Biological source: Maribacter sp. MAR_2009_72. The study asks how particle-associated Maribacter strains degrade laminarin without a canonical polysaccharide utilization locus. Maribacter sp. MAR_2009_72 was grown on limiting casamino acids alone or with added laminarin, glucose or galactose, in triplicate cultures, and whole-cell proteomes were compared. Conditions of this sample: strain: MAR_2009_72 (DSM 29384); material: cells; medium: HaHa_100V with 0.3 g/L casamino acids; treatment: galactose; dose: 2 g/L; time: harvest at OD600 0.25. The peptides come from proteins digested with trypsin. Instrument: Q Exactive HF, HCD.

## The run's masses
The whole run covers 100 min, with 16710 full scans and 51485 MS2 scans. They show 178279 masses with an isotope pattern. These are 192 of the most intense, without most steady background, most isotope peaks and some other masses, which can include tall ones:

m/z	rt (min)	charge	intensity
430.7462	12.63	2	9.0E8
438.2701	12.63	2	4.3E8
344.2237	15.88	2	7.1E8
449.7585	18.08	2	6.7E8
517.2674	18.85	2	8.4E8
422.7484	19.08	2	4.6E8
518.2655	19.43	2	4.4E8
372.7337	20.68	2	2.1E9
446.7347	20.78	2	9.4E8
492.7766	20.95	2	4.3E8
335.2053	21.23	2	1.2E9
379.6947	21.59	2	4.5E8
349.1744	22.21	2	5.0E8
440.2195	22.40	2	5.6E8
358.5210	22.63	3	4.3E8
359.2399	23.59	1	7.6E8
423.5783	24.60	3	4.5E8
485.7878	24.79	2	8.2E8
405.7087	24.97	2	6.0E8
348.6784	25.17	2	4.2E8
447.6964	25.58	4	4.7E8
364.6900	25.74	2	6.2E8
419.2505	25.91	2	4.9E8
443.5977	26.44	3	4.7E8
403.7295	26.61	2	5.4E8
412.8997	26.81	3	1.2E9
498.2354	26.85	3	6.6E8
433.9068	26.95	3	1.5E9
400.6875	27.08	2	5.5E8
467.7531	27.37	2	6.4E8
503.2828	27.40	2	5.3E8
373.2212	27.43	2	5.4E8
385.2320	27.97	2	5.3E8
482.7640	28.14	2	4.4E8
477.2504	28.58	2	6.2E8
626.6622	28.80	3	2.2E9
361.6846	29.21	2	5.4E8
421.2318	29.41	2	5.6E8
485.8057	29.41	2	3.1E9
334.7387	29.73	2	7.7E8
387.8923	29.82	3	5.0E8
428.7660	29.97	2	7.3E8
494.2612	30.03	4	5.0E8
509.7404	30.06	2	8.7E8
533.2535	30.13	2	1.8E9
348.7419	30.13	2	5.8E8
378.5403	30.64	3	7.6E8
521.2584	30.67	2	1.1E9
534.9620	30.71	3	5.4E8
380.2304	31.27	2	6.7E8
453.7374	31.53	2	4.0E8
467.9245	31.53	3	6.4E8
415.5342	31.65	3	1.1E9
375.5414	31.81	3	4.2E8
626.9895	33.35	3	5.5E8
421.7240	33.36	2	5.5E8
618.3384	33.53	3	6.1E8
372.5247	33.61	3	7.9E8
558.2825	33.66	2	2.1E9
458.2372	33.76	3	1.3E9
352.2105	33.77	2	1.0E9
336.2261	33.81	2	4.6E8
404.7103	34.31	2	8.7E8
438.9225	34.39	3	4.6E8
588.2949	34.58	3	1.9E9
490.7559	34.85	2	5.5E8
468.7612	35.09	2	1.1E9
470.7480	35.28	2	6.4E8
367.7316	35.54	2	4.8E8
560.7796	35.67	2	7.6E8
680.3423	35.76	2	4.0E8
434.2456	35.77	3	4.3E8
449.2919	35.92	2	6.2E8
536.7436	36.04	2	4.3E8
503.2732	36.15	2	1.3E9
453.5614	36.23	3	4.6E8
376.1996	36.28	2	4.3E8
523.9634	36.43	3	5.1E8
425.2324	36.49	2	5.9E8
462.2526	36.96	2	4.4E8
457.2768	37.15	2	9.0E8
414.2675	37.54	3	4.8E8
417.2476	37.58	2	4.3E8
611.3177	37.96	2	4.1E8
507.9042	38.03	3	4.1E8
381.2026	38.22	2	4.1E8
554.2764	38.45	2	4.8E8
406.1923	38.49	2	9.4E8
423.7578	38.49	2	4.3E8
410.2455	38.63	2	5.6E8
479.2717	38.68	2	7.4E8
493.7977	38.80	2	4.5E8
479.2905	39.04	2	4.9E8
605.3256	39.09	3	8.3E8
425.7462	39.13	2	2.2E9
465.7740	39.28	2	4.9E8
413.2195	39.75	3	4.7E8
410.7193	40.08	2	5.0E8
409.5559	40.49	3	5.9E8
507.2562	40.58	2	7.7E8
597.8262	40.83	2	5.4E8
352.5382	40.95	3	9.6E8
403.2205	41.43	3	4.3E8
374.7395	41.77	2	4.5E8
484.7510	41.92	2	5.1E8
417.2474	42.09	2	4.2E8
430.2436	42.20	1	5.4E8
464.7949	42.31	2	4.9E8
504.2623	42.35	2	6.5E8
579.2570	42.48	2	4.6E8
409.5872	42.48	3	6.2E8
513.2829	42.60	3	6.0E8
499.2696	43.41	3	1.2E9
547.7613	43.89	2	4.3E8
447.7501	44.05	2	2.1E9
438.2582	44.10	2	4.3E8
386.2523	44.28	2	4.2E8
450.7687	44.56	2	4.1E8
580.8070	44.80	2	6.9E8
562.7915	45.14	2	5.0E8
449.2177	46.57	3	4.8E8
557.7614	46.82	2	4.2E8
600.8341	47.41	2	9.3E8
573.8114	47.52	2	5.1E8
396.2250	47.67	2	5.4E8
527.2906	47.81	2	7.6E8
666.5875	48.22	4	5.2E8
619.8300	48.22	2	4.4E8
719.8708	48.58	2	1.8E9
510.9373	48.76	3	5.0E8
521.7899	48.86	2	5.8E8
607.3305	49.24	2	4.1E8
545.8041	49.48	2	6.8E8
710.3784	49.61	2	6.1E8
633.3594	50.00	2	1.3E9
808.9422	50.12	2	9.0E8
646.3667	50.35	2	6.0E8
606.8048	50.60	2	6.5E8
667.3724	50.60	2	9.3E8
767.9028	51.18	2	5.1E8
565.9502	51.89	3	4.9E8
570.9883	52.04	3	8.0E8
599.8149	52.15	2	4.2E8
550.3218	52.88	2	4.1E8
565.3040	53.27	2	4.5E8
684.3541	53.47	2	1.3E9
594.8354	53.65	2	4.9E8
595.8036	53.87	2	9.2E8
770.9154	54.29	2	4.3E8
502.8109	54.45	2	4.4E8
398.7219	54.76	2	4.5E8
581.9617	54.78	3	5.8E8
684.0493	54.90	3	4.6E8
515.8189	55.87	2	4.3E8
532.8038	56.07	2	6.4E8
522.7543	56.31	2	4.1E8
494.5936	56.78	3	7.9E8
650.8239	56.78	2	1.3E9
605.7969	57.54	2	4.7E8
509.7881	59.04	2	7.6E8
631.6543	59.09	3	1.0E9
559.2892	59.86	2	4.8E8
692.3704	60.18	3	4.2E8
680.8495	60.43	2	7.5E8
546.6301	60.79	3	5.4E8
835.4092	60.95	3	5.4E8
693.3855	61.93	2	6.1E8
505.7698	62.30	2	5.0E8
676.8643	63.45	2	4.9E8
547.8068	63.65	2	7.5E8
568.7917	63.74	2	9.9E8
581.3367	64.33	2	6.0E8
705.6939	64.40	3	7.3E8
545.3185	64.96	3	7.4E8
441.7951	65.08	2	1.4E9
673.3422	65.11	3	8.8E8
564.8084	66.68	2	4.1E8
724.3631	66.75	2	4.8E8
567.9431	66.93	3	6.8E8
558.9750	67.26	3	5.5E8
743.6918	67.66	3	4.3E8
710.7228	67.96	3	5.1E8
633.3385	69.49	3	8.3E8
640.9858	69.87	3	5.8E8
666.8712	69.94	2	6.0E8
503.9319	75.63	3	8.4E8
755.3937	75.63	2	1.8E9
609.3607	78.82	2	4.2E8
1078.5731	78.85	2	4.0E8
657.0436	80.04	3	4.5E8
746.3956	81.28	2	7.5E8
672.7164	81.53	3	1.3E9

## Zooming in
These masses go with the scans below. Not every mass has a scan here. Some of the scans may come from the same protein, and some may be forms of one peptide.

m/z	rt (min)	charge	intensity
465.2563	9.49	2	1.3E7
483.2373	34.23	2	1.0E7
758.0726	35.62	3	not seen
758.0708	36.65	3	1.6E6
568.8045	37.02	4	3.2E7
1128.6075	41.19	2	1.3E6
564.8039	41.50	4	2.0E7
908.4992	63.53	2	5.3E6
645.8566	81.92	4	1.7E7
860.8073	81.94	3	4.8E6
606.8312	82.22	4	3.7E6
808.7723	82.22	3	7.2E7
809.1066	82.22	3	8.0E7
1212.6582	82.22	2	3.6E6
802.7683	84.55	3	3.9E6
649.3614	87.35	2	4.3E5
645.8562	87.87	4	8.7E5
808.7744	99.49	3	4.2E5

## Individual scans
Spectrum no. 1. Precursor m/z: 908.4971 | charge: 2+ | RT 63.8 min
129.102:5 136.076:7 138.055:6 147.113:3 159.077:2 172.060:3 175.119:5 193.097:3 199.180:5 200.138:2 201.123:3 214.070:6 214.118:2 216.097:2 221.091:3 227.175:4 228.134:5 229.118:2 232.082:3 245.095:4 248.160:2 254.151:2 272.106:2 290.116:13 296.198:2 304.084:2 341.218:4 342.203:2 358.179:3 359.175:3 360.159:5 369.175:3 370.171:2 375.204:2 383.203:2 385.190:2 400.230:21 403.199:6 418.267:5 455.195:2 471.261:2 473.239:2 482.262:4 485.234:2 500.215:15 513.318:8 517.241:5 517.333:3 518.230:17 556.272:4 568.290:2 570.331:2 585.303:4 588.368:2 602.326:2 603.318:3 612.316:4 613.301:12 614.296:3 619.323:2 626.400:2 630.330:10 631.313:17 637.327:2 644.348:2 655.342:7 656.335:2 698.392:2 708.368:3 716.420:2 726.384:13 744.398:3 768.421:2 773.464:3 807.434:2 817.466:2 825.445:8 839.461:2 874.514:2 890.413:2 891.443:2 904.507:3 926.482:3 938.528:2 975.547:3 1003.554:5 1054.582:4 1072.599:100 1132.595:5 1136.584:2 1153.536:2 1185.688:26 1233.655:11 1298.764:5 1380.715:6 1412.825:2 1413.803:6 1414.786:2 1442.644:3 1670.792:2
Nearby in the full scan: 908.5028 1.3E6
Peptide call: SAMLN[+0.9840]IIPASTGAAVAVTK (secure)
Peaks accounted for:
147.113,y1
248.160,y2
418.267,y4
517.333,y5
588.368,y6
716.420,y8
817.466,y9
904.507,y10
975.547,y11
1072.599,y12
1185.688,y13
1298.764,y14
1413.803,y15
159.077,b2
290.116,b3
403.199,b4
518.230,b5
631.313,b6
744.398,b7
129.102,y1-H2O
400.230,y9-H2O++
1054.582,y12-H2O
698.392,y15-H2O++
272.106,b3-H2O
385.190,b4-H2O
500.215,b5-H2O
613.301,b6-H2O
614.296,b6-NH3
726.384,b7-H2O
1380.715,b15-H2O
375.204,a4
603.318,a6
199.180,int II-CO
201.123,int VT
227.175,int II
229.118,int LN[+0.9840]
341.218,int AVAV
342.203,int LN[+0.9840]I
360.159,int MLN[+0.9840]
473.239,int MLN[+0.9840]I
485.234,int PASTGA

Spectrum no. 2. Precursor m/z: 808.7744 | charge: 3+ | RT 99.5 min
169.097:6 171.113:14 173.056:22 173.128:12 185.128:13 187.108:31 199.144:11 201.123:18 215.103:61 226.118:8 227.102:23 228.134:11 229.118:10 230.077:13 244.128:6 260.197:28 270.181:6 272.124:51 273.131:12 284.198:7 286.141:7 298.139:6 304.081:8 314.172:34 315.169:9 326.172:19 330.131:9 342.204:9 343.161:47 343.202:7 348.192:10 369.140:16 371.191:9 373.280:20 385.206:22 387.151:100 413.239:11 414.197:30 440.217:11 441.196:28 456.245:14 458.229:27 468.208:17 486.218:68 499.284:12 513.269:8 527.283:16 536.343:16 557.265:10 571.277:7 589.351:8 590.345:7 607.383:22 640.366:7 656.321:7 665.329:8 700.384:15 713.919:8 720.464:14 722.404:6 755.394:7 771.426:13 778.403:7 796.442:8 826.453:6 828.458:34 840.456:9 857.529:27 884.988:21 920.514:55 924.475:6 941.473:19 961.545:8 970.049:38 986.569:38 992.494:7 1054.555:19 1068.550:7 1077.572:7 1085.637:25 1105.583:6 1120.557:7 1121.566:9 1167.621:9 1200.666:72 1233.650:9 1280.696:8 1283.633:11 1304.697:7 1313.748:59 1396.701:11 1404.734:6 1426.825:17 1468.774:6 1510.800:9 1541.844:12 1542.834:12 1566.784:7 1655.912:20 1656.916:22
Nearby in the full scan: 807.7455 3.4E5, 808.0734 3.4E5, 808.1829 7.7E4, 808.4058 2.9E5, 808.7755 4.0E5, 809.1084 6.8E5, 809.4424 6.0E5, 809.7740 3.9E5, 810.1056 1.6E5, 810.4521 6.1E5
Peptide call: GDVDVVAINDLLDVEHLAYLLK (secure)
Peaks accounted for:
260.197,y2
373.280,y3
536.343,y4
607.383,y5
720.464,y6
857.529,y7
986.569,y8
1085.637,y9
1200.666,y10
1313.748,y11
1426.825,y12
713.919,y12++
1541.844,y13
771.426,y13++
1655.912,y14
828.458,y14++
884.988,y15++
920.514,y16++
970.049,y17++
173.056,b2
272.124,b3
387.151,b4
486.218,b5
656.321,b7
590.345,y5-NH3
961.545,y17-NH3++
369.140,b4-H2O
468.208,b5-H2O
244.128,a3
171.113,int VA
185.128,int AI
187.108,int DV-CO
199.144,int VV
201.123,int DL-CO
215.103,int DV
228.134,int IN
229.118,int DL
230.077,int ND
270.181,int VVA
284.198,int VAI
314.172,int VDV
330.131,int DVD
342.204,int DLL
343.161,int IND
348.192,int LAY
385.206,int DVVA
413.239,int VDVV
414.197,int AIND
456.245,int INDL
1656.916,y14 isotope

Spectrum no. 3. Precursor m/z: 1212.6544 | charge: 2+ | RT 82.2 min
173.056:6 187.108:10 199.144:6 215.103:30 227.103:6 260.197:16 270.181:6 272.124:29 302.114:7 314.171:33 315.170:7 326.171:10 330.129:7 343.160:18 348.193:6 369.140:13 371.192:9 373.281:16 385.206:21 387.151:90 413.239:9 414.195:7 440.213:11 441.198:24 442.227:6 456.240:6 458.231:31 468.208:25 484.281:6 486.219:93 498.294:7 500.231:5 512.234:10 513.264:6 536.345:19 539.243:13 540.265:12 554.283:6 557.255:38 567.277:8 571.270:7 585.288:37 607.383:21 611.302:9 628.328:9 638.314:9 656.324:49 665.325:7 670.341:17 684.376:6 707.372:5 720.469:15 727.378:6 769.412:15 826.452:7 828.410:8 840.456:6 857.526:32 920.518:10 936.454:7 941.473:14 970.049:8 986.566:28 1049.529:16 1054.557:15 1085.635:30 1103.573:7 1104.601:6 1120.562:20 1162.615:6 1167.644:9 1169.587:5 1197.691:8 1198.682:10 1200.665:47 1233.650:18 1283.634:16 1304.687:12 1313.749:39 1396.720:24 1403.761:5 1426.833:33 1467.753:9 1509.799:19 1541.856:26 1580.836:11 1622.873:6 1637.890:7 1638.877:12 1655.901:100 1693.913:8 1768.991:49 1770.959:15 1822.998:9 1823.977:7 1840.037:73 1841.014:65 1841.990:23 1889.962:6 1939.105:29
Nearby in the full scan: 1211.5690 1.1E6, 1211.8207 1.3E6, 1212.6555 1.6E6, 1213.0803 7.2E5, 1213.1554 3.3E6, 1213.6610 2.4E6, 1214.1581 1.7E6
The same neutral mass as scan 2, in a different charge state, but 17 min earlier. The peaks in common include that scan's y9, y10, y11, y12, y13, y14, y16++ and y17++.
Peptide call: GDVDVVAINDLLDVEHLAYLLK (secure)
Peaks accounted for:
260.197,y2
373.281,y3
536.345,y4
607.383,y5
720.469,y6
857.526,y7
986.566,y8
1085.635,y9
1200.665,y10
1313.749,y11
1426.833,y12
1541.856,y13
1655.901,y14
1768.991,y15
1840.037,y16
920.518,y16++
1939.105,y17
970.049,y17++
173.056,b2
272.124,b3
387.151,b4
486.219,b5
585.288,b6
656.324,b7
769.412,b8
1637.890,y14-H2O
1638.877,y14-NH3
1822.998,y16-NH3
369.140,b4-H2O
468.208,b5-H2O
567.277,b6-H2O
638.314,b7-H2O
628.328,a7
187.108,int DV-CO
199.144,int VV
215.103,int DV
270.181,int VVA
314.171,int VDV
330.129,int DVD
343.160,int IND
348.193,int LAY
385.206,int DVVA
413.239,int VDVV
414.195,int AIND

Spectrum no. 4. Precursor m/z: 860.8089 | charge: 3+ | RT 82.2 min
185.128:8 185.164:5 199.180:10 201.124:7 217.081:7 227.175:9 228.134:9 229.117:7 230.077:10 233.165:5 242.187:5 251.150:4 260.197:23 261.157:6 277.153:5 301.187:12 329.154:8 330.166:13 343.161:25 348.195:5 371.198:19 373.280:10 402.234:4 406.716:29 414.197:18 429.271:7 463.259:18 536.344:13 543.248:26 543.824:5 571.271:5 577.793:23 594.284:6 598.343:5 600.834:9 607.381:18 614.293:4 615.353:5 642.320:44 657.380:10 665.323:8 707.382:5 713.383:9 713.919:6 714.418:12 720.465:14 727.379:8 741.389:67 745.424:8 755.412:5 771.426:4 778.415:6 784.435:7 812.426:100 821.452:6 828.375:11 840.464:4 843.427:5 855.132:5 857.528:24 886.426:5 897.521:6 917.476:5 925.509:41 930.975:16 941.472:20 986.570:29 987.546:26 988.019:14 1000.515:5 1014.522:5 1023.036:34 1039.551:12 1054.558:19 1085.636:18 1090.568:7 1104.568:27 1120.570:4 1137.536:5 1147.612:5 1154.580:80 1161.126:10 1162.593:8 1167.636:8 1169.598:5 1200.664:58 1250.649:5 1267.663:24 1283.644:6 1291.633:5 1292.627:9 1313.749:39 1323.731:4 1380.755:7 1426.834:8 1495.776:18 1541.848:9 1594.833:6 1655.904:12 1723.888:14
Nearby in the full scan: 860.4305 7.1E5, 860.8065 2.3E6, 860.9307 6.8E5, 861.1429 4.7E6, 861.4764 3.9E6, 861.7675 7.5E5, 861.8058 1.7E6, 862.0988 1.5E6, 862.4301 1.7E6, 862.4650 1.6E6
Compared with scan 2, this peptide measures about 156.10 Da heavier. Recurring here: scan 2's y9, y10, y11, y12, y12++, y13, y13++ and y14. Moved by the same mass: scan 2's b2 to 329.154 (b3 here), b4 to 543.248 (b5 here), b5 to 642.320 (b6 here), b7 to 812.426 (b8 here).
Peptide call: RGDVDVVAINDLLDVEHLAYLLK (secure)
Peaks accounted for:
260.197,y2
373.280,y3
536.344,y4
607.381,y5
720.465,y6
857.528,y7
986.570,y8
1085.636,y9
1200.664,y10
600.834,y10++
1313.749,y11
657.380,y11++
1426.834,y12
713.919,y12++
1541.848,y13
771.426,y13++
1655.904,y14
329.154,b3
543.248,b5
642.320,b6
741.389,b7
371.198,b7++
812.426,b8
406.716,b8++
925.509,b9
463.259,b9++
1039.551,b10
1154.580,b11
577.793,b11++
1267.663,b12
1380.755,b13
1495.776,b14
1594.833,b15
1723.888,b16
930.975,b17++
1023.036,b19++
1104.568,b20++
242.187,y2-H2O
1250.649,b12-NH3
1014.522,b19-NH3++
784.435,a8
897.521,a9
855.132,parent-NH3+++
185.128,int AI
199.180,int LL-CO
201.124,int DL-CO
227.175,int LL
228.134,int IN
229.117,int DL
230.077,int ND
251.150,int HL
277.153,int YL
343.161,int IND
414.197,int AIND

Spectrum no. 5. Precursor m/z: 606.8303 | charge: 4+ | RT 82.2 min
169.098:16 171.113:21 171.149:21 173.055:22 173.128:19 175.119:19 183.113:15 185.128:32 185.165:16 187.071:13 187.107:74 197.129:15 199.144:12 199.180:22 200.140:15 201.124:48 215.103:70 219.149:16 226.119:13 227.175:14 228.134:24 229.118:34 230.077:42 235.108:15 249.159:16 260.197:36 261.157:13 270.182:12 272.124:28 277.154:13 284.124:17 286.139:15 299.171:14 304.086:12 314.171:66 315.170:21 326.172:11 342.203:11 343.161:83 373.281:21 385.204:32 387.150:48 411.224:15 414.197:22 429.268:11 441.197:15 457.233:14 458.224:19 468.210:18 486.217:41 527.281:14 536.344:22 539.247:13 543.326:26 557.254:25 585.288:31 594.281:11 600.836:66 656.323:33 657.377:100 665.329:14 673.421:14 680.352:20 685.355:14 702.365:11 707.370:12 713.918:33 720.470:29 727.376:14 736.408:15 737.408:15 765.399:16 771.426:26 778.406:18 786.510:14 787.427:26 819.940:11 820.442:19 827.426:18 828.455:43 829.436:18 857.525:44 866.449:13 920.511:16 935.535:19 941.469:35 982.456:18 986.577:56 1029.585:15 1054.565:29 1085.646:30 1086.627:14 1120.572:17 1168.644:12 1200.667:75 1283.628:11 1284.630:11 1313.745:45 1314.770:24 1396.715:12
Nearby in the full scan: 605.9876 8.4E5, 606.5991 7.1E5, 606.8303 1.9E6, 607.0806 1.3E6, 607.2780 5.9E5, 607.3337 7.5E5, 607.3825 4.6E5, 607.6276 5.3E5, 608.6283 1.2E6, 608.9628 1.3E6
The same neutral mass as scan 3, at another charge and at about the same time. The peaks in common include that scan's y4, y6, y7, y8, y9, y10, y11 and y16++.
Peptide call: GDVDVVAINDLLDVEHLAYLLK (secure)
Peaks accounted for:
260.197,y2
373.281,y3
536.344,y4
720.470,y6
857.525,y7
429.268,y7++
986.577,y8
1085.646,y9
543.326,y9++
1200.667,y10
600.836,y10++
1313.745,y11
657.377,y11++
713.918,y12++
771.426,y13++
828.455,y14++
920.511,y16++
173.055,b2
272.124,b3
387.150,b4
486.217,b5
585.288,b6
656.323,b7
819.940,y14-NH3++
468.210,b5-H2O
458.224,a5
270.182,int VVA
299.171,int AIN
314.171,int VDV
342.203,int DLL
343.161,int IND
414.197,int AIND
457.233,int DLLD
820.442,y14-NH3++ isotope

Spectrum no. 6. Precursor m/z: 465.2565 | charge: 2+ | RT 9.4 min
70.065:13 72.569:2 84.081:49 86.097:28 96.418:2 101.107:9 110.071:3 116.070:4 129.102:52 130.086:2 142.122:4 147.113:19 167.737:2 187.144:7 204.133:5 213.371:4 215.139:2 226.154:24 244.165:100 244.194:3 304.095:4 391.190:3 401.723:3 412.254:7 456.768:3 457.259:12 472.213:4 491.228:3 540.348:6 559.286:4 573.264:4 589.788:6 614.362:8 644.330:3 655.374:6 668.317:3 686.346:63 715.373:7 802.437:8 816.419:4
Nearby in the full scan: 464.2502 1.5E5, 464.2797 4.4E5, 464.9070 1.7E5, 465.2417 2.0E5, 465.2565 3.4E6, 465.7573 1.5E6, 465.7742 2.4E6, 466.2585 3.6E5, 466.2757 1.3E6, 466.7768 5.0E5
Peptide call: ITAERDPK (secure)
Peaks accounted for:
147.113,y1
244.165,y2
644.330,y5
715.373,y6
816.419,y7
215.139,b2
686.346,b6
129.102,y1-H2O
130.086,y1-NH3
226.154,y2-H2O
187.144,a2
472.213,int AERD
70.065,immonium P
84.081,immonium K-NH3
86.097,immonium L/I
101.107,immonium K

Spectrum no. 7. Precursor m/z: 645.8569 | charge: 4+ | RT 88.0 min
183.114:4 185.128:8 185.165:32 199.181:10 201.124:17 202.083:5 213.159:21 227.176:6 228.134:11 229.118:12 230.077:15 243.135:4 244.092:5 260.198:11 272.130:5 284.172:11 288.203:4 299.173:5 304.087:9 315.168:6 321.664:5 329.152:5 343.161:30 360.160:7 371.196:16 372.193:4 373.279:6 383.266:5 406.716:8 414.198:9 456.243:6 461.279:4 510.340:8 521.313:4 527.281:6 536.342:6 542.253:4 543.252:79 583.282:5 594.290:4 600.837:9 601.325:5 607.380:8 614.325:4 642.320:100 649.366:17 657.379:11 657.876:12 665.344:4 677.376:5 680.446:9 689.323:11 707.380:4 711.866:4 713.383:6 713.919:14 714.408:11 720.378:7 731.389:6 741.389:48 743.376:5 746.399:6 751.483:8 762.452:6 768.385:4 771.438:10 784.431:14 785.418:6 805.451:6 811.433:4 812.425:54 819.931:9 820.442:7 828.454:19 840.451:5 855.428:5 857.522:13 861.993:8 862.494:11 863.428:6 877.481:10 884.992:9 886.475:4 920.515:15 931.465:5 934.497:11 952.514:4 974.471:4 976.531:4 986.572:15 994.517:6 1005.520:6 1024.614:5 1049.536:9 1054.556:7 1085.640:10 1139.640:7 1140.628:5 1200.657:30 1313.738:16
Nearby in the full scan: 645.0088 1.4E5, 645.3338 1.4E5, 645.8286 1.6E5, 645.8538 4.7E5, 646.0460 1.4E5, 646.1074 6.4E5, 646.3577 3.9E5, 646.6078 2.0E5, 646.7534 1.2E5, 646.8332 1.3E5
The same neutral mass as scan 4, at another charge, but 6 min later. Recurring here: that scan's y8, y9, y10, y10++, y11, y11++, y12++ and y13++.
Peptide call: RGDVDVVAINDLLDVEHLAYLLK (secure)
Peaks accounted for:
260.198,y2
373.279,y3
536.342,y4
607.380,y5
857.522,y7
986.572,y8
1085.640,y9
1200.657,y10
600.837,y10++
1313.738,y11
657.379,y11++
713.919,y12++
771.438,y13++
828.454,y14++
884.992,y15++
920.515,y16++
329.152,b3
543.252,b5
272.130,b5++
642.320,b6
321.664,b6++
741.389,b7
371.196,b7++
812.425,b8
406.716,b8++
819.931,y14-NH3++
614.325,a6
784.431,a8
185.128,int AI
199.181,int LL-CO
201.124,int DL-CO
202.083,int ND-CO
227.176,int LL
228.134,int IN
229.118,int DL
230.077,int ND
299.173,int AIN
343.161,int IND
383.266,int VVAI
414.198,int AIND
456.243,int INDL
461.279,int LAYL
657.876,y11++ isotope

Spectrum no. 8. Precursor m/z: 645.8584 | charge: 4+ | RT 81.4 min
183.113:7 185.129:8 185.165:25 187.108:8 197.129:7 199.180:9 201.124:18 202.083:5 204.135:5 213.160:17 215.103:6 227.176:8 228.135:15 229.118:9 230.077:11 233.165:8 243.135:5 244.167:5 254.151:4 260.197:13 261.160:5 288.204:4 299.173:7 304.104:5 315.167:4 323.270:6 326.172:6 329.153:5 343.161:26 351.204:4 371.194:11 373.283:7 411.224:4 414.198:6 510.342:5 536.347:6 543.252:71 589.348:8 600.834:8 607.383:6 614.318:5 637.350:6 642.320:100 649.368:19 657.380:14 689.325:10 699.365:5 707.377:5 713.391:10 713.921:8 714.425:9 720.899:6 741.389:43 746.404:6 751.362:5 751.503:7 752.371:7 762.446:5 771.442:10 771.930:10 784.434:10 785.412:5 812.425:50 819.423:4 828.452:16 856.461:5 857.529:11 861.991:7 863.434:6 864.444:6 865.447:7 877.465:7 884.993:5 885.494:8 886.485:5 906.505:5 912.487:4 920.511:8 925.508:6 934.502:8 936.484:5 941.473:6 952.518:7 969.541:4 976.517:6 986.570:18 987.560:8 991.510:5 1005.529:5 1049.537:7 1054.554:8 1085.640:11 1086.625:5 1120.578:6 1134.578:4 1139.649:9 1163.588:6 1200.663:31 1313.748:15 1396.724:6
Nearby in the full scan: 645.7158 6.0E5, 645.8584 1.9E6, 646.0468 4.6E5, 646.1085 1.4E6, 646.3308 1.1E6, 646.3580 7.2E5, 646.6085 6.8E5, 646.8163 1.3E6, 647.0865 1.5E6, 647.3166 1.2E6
The same neutral mass as scan 4, at another charge. The peaks in common include scan 4's y8, y9, y10, y10++, y11, y11++, y12++ and y13++.
Peptide call: RGDVDVVAINDLLDVEHLAYLLK (secure)
Peaks accounted for:
260.197,y2
373.283,y3
536.347,y4
607.383,y5
857.529,y7
986.570,y8
1085.640,y9
1200.663,y10
600.834,y10++
1313.748,y11
657.380,y11++
713.921,y12++
771.442,y13++
828.452,y14++
884.993,y15++
920.511,y16++
329.153,b3
543.252,b5
642.320,b6
741.389,b7
371.194,b7++
812.425,b8
925.508,b9
969.541,y8-NH3
713.391,a7
784.434,a8
185.129,int AI
187.108,int DV-CO
199.180,int LL-CO
201.124,int DL-CO
202.083,int ND-CO
215.103,int DV
227.176,int LL
228.135,int IN
229.118,int DL
230.077,int ND
299.173,int AIN
343.161,int IND
414.198,int AIND
714.425,y12++ isotope
885.494,y15++ isotope

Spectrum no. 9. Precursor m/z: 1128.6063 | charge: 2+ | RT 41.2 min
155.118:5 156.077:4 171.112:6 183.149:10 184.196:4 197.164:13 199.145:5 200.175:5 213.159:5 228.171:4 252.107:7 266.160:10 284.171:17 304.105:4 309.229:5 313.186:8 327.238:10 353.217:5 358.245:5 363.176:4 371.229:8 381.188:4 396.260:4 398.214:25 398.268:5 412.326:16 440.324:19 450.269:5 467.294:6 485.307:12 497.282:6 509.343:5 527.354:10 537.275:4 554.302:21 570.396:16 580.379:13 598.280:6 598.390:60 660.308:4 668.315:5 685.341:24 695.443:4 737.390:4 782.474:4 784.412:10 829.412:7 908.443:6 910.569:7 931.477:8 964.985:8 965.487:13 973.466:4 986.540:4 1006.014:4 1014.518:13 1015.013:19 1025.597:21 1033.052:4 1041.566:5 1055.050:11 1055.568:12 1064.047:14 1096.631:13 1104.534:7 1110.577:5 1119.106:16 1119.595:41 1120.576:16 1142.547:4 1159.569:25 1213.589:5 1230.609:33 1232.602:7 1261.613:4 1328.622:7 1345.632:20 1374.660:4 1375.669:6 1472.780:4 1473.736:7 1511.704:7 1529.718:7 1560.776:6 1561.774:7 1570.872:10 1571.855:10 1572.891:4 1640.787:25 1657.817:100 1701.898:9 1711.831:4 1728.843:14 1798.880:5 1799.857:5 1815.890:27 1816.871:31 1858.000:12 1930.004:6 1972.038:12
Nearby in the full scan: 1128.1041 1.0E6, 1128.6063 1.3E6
Peptide call: KVVISAPSKDAPMFVMGVNHK at M+1 (secure)
Peaks accounted for:
284.171,y2
398.214,y3
497.282,y4
554.302,y5
685.341,y6
784.412,y7
931.477,y8
1159.569,y10
1230.609,y11
1345.632,y12
1473.736,y13
1560.776,y14
1657.817,y15
829.412,y15++
1728.843,y16
1815.890,y17
908.443,y17++
964.985,y18++
1014.518,y19++
1064.047,y20++
228.171,b2
327.238,b3
440.324,b4
527.354,b5
598.390,b6
695.443,b7
782.474,b8
910.569,b9
1025.597,b10
1096.631,b11
1570.872,b15
1701.898,b16
1858.000,b18
1972.038,b19
1055.050,b20++
266.160,y2-H2O
381.188,y3-NH3
537.275,y5-NH3
668.315,y6-NH3
1142.547,y10-NH3
1213.589,y11-NH3
1328.622,y12-NH3
1640.787,y15-NH3
1711.831,y16-NH3
1006.014,y19-NH3++
309.229,b3-H2O
509.343,b5-H2O
580.379,b6-H2O
200.175,a2
412.326,a4
570.396,a6
1119.106,parent-H2O++
1119.595,parent-NH3++
199.145,int VV
213.159,int VI
252.107,int NH
313.186,int PSK
371.229,int VISA
965.487,y18++ isotope
1015.013,y19++ isotope
1561.774,y14 isotope

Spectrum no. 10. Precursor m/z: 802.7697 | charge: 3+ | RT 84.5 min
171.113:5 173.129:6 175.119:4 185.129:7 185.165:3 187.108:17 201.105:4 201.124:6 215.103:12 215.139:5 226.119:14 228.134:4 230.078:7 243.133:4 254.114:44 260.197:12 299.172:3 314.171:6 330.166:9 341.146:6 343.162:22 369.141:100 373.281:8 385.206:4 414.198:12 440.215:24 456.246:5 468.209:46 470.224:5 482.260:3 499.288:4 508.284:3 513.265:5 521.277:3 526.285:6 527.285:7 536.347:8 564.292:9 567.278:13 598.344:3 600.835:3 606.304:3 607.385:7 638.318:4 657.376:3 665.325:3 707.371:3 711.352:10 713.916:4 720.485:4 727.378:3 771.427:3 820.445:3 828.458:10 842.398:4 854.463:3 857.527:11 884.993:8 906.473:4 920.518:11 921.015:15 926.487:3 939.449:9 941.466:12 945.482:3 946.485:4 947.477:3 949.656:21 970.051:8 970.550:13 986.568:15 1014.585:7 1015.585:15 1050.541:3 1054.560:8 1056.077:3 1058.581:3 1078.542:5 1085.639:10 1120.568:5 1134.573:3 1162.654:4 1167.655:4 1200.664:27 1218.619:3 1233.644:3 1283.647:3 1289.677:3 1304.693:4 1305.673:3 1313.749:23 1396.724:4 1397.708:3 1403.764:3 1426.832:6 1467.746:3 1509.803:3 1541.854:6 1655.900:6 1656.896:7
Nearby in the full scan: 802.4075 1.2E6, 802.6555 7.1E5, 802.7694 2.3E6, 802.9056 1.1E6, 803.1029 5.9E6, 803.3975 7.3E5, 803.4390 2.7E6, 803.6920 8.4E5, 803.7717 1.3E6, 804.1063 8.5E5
Against scan 5, the neutral mass is about 18.00 Da lighter. Recurring here: that scan's y10, y10++, y11, y11++, y12++, y13++, y14++ and y16++. Moved by the same mass: that scan's b3 to 254.114, b4 to 369.141, b5 to 468.209, b6 to 567.278, b7 to 638.318.
Peptide call: GD[-18.0106]VDVVAINDLLDVEHLAYLLK (favoured); else GDVD[-18.0106]VVAINDLLDVEHLAYLLK (outside chance)
The fragments leave the site open.
Peaks accounted for (best match):
260.197,y2
373.281,y3
536.347,y4
607.385,y5
857.527,y7
986.568,y8
1085.639,y9
1200.664,y10
600.835,y10++
1313.749,y11
657.376,y11++
1426.832,y12
713.916,y12++
1541.854,y13
771.427,y13++
1655.900,y14
828.458,y14++
884.993,y15++
920.518,y16++
970.051,y17++
254.114,b3
369.141,b4
468.209,b5
567.278,b6
638.318,b7
226.119,a3
341.146,a4
440.215,a5
171.113,int VA
185.129,int AI
187.108,int VD-CO
215.103,int VD
228.134,int IN
230.078,int ND
299.172,int AIN
314.171,int VDV
343.162,int IND
385.206,int DVVA
414.198,int AIND
456.246,int INDL
921.015,y16++ isotope
970.550,y17++ isotope
1656.896,y14 isotope

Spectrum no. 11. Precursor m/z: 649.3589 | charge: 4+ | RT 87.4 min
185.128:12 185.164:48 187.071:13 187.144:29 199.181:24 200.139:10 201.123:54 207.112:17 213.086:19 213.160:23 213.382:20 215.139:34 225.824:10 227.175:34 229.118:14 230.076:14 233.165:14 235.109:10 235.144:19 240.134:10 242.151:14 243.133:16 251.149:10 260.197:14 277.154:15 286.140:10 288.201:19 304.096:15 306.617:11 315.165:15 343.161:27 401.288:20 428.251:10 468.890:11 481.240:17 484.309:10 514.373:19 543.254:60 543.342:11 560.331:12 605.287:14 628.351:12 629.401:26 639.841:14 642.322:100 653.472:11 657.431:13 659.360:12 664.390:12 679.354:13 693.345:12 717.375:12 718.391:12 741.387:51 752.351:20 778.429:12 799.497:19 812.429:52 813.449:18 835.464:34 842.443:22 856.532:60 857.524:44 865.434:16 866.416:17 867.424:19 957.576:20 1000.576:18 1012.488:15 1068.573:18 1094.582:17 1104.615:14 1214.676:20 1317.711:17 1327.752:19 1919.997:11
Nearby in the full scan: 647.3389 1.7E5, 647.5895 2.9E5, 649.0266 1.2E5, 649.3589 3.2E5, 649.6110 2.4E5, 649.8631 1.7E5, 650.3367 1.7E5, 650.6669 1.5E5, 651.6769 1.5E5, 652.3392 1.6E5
Against scan 4, this peptide measures about 14.00 Da heavier. Shared peaks include scan 4's b5, b6, b7, b8, y2 and y7. Moved by the same mass, divided by the ion's charge: scan 4's y8 to 1000.576, y10 to 1214.676, y11 to 1327.752, y11++ to 664.390, y13++ to 778.429.
Peptide call: RGDVDVVAINDLLDVE[+14.0157]HLAYLLK (probable)
Peaks accounted for:
260.197,y2
187.144,y3++
857.524,y7
1000.576,y8
1214.676,y10
1327.752,y11
664.390,y11++
778.429,y13++
835.464,y14++
813.449,y22+++
543.254,b5
642.322,b6
741.387,b7
812.429,b8
343.161,int IND

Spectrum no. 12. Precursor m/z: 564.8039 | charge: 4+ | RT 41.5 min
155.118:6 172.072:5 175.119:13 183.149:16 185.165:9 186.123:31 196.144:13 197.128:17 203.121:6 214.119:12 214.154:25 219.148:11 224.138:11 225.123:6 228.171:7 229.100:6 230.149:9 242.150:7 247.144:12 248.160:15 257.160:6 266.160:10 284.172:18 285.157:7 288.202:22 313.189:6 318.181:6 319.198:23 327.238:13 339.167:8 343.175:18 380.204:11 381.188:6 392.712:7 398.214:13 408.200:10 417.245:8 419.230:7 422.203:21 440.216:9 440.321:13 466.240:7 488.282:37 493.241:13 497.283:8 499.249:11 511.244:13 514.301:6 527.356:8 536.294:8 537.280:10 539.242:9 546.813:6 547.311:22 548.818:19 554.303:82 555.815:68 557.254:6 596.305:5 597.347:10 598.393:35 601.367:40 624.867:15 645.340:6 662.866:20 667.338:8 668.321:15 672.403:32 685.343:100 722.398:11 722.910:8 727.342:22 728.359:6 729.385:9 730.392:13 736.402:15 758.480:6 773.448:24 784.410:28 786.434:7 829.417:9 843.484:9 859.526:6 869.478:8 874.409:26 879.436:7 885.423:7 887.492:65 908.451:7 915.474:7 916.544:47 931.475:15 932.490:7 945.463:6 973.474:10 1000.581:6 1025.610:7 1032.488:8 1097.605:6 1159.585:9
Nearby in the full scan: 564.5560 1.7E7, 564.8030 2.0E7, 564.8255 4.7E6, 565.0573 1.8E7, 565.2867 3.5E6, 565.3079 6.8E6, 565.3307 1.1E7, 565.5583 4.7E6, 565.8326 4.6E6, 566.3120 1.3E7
Peptide call: KVVISAPSKDAPMFVMGVNHK at M+1 (secure)
Peaks accounted for:
284.172,y2
398.214,y3
497.283,y4
554.303,y5
685.343,y6
343.175,y6++
784.410,y7
392.712,y7++
931.475,y8
466.240,y8++
1159.585,y10
829.417,y15++
908.451,y17++
228.171,b2
327.238,b3
440.321,b4
527.356,b5
598.393,b6
1025.610,b10
548.818,b11++
597.347,b12++
662.866,b13++
736.402,b14++
266.160,y2-H2O
380.204,y3-H2O
381.188,y3-NH3
537.280,y5-NH3
668.321,y6-NH3
728.359,y13-H2O++
155.118,b3-H2O++
313.189,int PSK
408.200,int GVNH
499.249,int PSKDA
596.305,int PSKDAP

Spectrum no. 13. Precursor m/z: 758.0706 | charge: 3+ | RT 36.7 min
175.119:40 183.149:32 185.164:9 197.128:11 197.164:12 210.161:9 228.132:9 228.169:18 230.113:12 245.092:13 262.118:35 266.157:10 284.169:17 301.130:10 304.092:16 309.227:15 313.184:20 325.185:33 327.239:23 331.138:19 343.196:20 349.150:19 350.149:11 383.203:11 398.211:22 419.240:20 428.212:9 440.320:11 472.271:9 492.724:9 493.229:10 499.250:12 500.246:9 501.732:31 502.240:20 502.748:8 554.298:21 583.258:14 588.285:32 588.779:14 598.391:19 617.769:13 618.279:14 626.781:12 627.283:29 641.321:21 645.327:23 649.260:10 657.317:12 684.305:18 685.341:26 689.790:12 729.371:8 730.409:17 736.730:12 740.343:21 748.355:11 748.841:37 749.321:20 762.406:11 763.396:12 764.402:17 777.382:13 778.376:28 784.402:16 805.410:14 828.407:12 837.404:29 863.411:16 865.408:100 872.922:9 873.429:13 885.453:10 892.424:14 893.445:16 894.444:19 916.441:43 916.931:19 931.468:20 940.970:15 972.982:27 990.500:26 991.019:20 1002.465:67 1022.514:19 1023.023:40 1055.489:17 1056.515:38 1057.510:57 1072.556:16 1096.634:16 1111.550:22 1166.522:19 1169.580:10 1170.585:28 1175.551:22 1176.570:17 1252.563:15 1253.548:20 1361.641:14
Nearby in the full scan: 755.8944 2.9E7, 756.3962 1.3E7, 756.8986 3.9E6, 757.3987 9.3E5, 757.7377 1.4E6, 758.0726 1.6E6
Peptide call: KVVISAPSKDAPM[+15.9949]FVMGVNHK at M+1 (secure)
Peaks accounted for:
284.169,y2
398.211,y3
554.298,y5
685.341,y6
784.402,y7
931.468,y8
1175.551,y10
588.285,y10++
1361.641,y12
837.404,y15++
872.922,y16++
916.441,y17++
972.982,y18++
1022.514,y19++
228.169,b2
327.239,b3
440.320,b4
598.391,b6
1096.634,b11
266.157,y2-H2O
805.410,y15-CH4SO++
828.407,y15-H2O++
210.161,b2-H2O
309.227,b3-H2O
313.184,int PSK
428.212,int PSKD
499.250,int PSKDA
873.429,y16++ isotope
1023.023,y19++ isotope

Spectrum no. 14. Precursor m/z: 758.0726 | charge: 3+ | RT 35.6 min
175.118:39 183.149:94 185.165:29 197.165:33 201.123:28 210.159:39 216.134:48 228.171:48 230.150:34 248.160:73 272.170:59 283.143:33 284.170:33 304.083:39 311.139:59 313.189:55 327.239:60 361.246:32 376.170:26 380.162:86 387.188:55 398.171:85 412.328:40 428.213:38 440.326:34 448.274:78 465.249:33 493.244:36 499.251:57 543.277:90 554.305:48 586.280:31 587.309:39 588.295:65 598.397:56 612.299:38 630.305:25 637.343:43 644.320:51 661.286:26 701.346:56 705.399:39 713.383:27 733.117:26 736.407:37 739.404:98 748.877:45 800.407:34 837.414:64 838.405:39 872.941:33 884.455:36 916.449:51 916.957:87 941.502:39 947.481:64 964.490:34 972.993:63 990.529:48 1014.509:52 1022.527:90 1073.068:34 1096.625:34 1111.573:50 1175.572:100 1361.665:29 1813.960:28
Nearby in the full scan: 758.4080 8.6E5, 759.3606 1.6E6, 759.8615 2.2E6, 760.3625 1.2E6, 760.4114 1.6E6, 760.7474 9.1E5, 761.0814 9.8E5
Peptide call: KVVISAPSKDAPMFVM[+15.9949]GVNHK at M+1 (secure)
Peaks accounted for:
284.170,y2
554.305,y5
701.346,y6
800.407,y7
947.481,y8
1175.572,y10
588.295,y10++
837.414,y15++
872.941,y16++
916.449,y17++
972.993,y18++
1022.527,y19++
228.171,b2
327.239,b3
440.326,b4
598.397,b6
1096.625,b11
736.407,b14++
637.343,y6-CH4SO
1111.573,y10-CH4SO
884.455,y17-CH4SO++
964.490,y18-NH3++
990.529,y19-CH4SO++
210.159,b2-H2O
412.328,a4
313.189,int PSK
376.170,int PMF
428.213,int PSKD
499.251,int PSKDA
916.957,y17++ isotope

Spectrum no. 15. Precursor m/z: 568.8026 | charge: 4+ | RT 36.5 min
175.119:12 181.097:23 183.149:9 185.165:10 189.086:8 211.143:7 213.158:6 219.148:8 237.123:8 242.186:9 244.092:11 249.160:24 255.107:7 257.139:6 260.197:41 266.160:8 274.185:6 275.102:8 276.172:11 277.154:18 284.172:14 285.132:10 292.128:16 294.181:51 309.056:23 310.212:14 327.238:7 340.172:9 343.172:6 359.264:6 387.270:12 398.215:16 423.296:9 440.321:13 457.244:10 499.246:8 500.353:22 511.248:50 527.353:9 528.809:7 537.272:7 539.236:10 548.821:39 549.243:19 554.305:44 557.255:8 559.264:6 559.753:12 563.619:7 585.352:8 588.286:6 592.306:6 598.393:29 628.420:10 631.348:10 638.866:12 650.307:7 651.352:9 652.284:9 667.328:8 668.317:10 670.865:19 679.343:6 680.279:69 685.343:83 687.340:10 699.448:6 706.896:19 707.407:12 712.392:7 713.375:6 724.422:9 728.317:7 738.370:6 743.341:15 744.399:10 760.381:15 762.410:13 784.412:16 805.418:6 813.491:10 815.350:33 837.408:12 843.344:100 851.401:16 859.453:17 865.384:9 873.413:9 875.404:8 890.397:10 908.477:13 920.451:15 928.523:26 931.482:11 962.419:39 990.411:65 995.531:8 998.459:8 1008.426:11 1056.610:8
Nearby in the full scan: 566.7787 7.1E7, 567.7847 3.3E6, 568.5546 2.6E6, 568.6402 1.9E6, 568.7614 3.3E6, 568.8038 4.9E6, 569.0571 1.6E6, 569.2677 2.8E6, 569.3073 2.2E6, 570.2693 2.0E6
Peptide call: KVVISAPSKDAPM[+15.9949]FVMGVNHK at M+1 (secure)
Peaks accounted for:
284.172,y2
398.215,y3
554.305,y5
685.343,y6
343.172,y6++
784.412,y7
931.482,y8
588.286,y10++
837.408,y15++
327.238,b3
440.321,b4
527.353,b5
598.393,b6
548.821,b11++
670.865,b13++
744.399,b14++
859.453,b16++
592.306,b17+++
266.160,y2-H2O
537.272,y5-NH3
668.317,y6-NH3
211.143,b2-NH3
310.212,b3-NH3
423.296,b4-NH3
499.246,int PSKDA

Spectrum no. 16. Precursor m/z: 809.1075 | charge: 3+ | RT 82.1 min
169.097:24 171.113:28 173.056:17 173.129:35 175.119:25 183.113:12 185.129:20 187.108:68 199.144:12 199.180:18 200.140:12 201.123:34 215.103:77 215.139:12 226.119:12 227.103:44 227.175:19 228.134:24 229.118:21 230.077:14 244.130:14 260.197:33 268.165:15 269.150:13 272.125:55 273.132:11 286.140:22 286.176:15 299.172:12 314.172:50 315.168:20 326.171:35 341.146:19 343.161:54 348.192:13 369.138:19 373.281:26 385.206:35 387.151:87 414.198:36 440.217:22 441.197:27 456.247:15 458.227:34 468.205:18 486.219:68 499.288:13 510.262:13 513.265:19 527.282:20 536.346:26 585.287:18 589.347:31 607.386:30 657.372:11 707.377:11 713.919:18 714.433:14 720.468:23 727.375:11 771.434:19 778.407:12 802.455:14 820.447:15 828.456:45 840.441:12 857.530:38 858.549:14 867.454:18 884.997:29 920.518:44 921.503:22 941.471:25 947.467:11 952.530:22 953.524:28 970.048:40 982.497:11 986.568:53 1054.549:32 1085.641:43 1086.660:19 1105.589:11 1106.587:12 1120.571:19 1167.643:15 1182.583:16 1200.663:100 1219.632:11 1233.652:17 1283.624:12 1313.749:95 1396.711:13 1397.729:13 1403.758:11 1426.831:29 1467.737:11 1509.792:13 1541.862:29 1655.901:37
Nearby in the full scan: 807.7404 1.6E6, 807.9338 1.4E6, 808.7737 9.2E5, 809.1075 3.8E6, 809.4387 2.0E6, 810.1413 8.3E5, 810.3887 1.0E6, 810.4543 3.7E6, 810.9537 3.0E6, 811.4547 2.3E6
Peptide call: GDVDVVAINDLLDVEHLAYLLK at M+1 (secure)
Peaks accounted for:
260.197,y2
373.281,y3
536.346,y4
607.386,y5
720.468,y6
857.530,y7
986.568,y8
1085.641,y9
1200.663,y10
1313.749,y11
657.372,y11++
1426.831,y12
713.919,y12++
1541.862,y13
771.434,y13++
1655.901,y14
828.456,y14++
884.997,y15++
920.518,y16++
970.048,y17++
173.056,b2
272.125,b3
387.151,b4
486.219,b5
585.287,b6
369.138,b4-H2O
468.205,b5-H2O
244.130,a3
458.227,a5
171.113,int VA
185.129,int AI
187.108,int DV-CO
199.144,int VV
199.180,int LL-CO
200.140,int IN-CO
201.123,int DL-CO
215.103,int DV
227.175,int LL
228.134,int IN
229.118,int DL
230.077,int ND
299.172,int AIN
314.172,int VDV
343.161,int IND
348.192,int LAY
385.206,int DVVA
414.198,int AIND
456.247,int INDL

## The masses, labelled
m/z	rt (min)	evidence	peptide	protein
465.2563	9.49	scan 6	ITAERDPK	gap
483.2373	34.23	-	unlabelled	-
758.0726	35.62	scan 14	KVVISAPSKDAPMFVM[+15.9949]GVNHK at M+1	gap
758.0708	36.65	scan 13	KVVISAPSKDAPM[+15.9949]FVMGVNHK at M+1	gap
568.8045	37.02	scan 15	KVVISAPSKDAPM[+15.9949]FVMGVNHK at M+1	gap
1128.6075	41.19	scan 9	KVVISAPSKDAPMFVMGVNHK at M+1	gap
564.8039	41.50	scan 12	KVVISAPSKDAPMFVMGVNHK at M+1	gap
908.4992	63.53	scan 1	SAMLN[+0.9840]IIPASTGAAVAVTK	a variant or close relative of gap
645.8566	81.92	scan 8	RGDVDVVAINDLLDVEHLAYLLK	gap
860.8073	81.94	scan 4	RGDVDVVAINDLLDVEHLAYLLK	gap
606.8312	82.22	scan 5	GDVDVVAINDLLDVEHLAYLLK	gap
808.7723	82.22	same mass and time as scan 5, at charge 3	GDVDVVAINDLLDVEHLAYLLK	gap
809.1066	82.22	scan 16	GDVDVVAINDLLDVEHLAYLLK at M+1	gap
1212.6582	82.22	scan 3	GDVDVVAINDLLDVEHLAYLLK	gap
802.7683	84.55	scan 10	GD[-18.0106]VDVVAINDLLDVEHLAYLLK (site uncertain)	gap
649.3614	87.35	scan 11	RGDVDVVAINDLLDVE[+14.0157]HLAYLLK	gap
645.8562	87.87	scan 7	RGDVDVVAINDLLDVEHLAYLLK	gap
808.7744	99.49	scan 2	GDVDVVAINDLLDVEHLAYLLK	gap

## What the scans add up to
- Scans 1, 2, 3, 4, 5, 6, 7, 8, 9, 10, 11, 12, 13, 14, 15 and 16: 5 peptides of Glyceraldehyde-3-phosphate dehydrogenase (gap, A0ABU7IWD2, Maribacter cobaltidurans) or of its close relatives.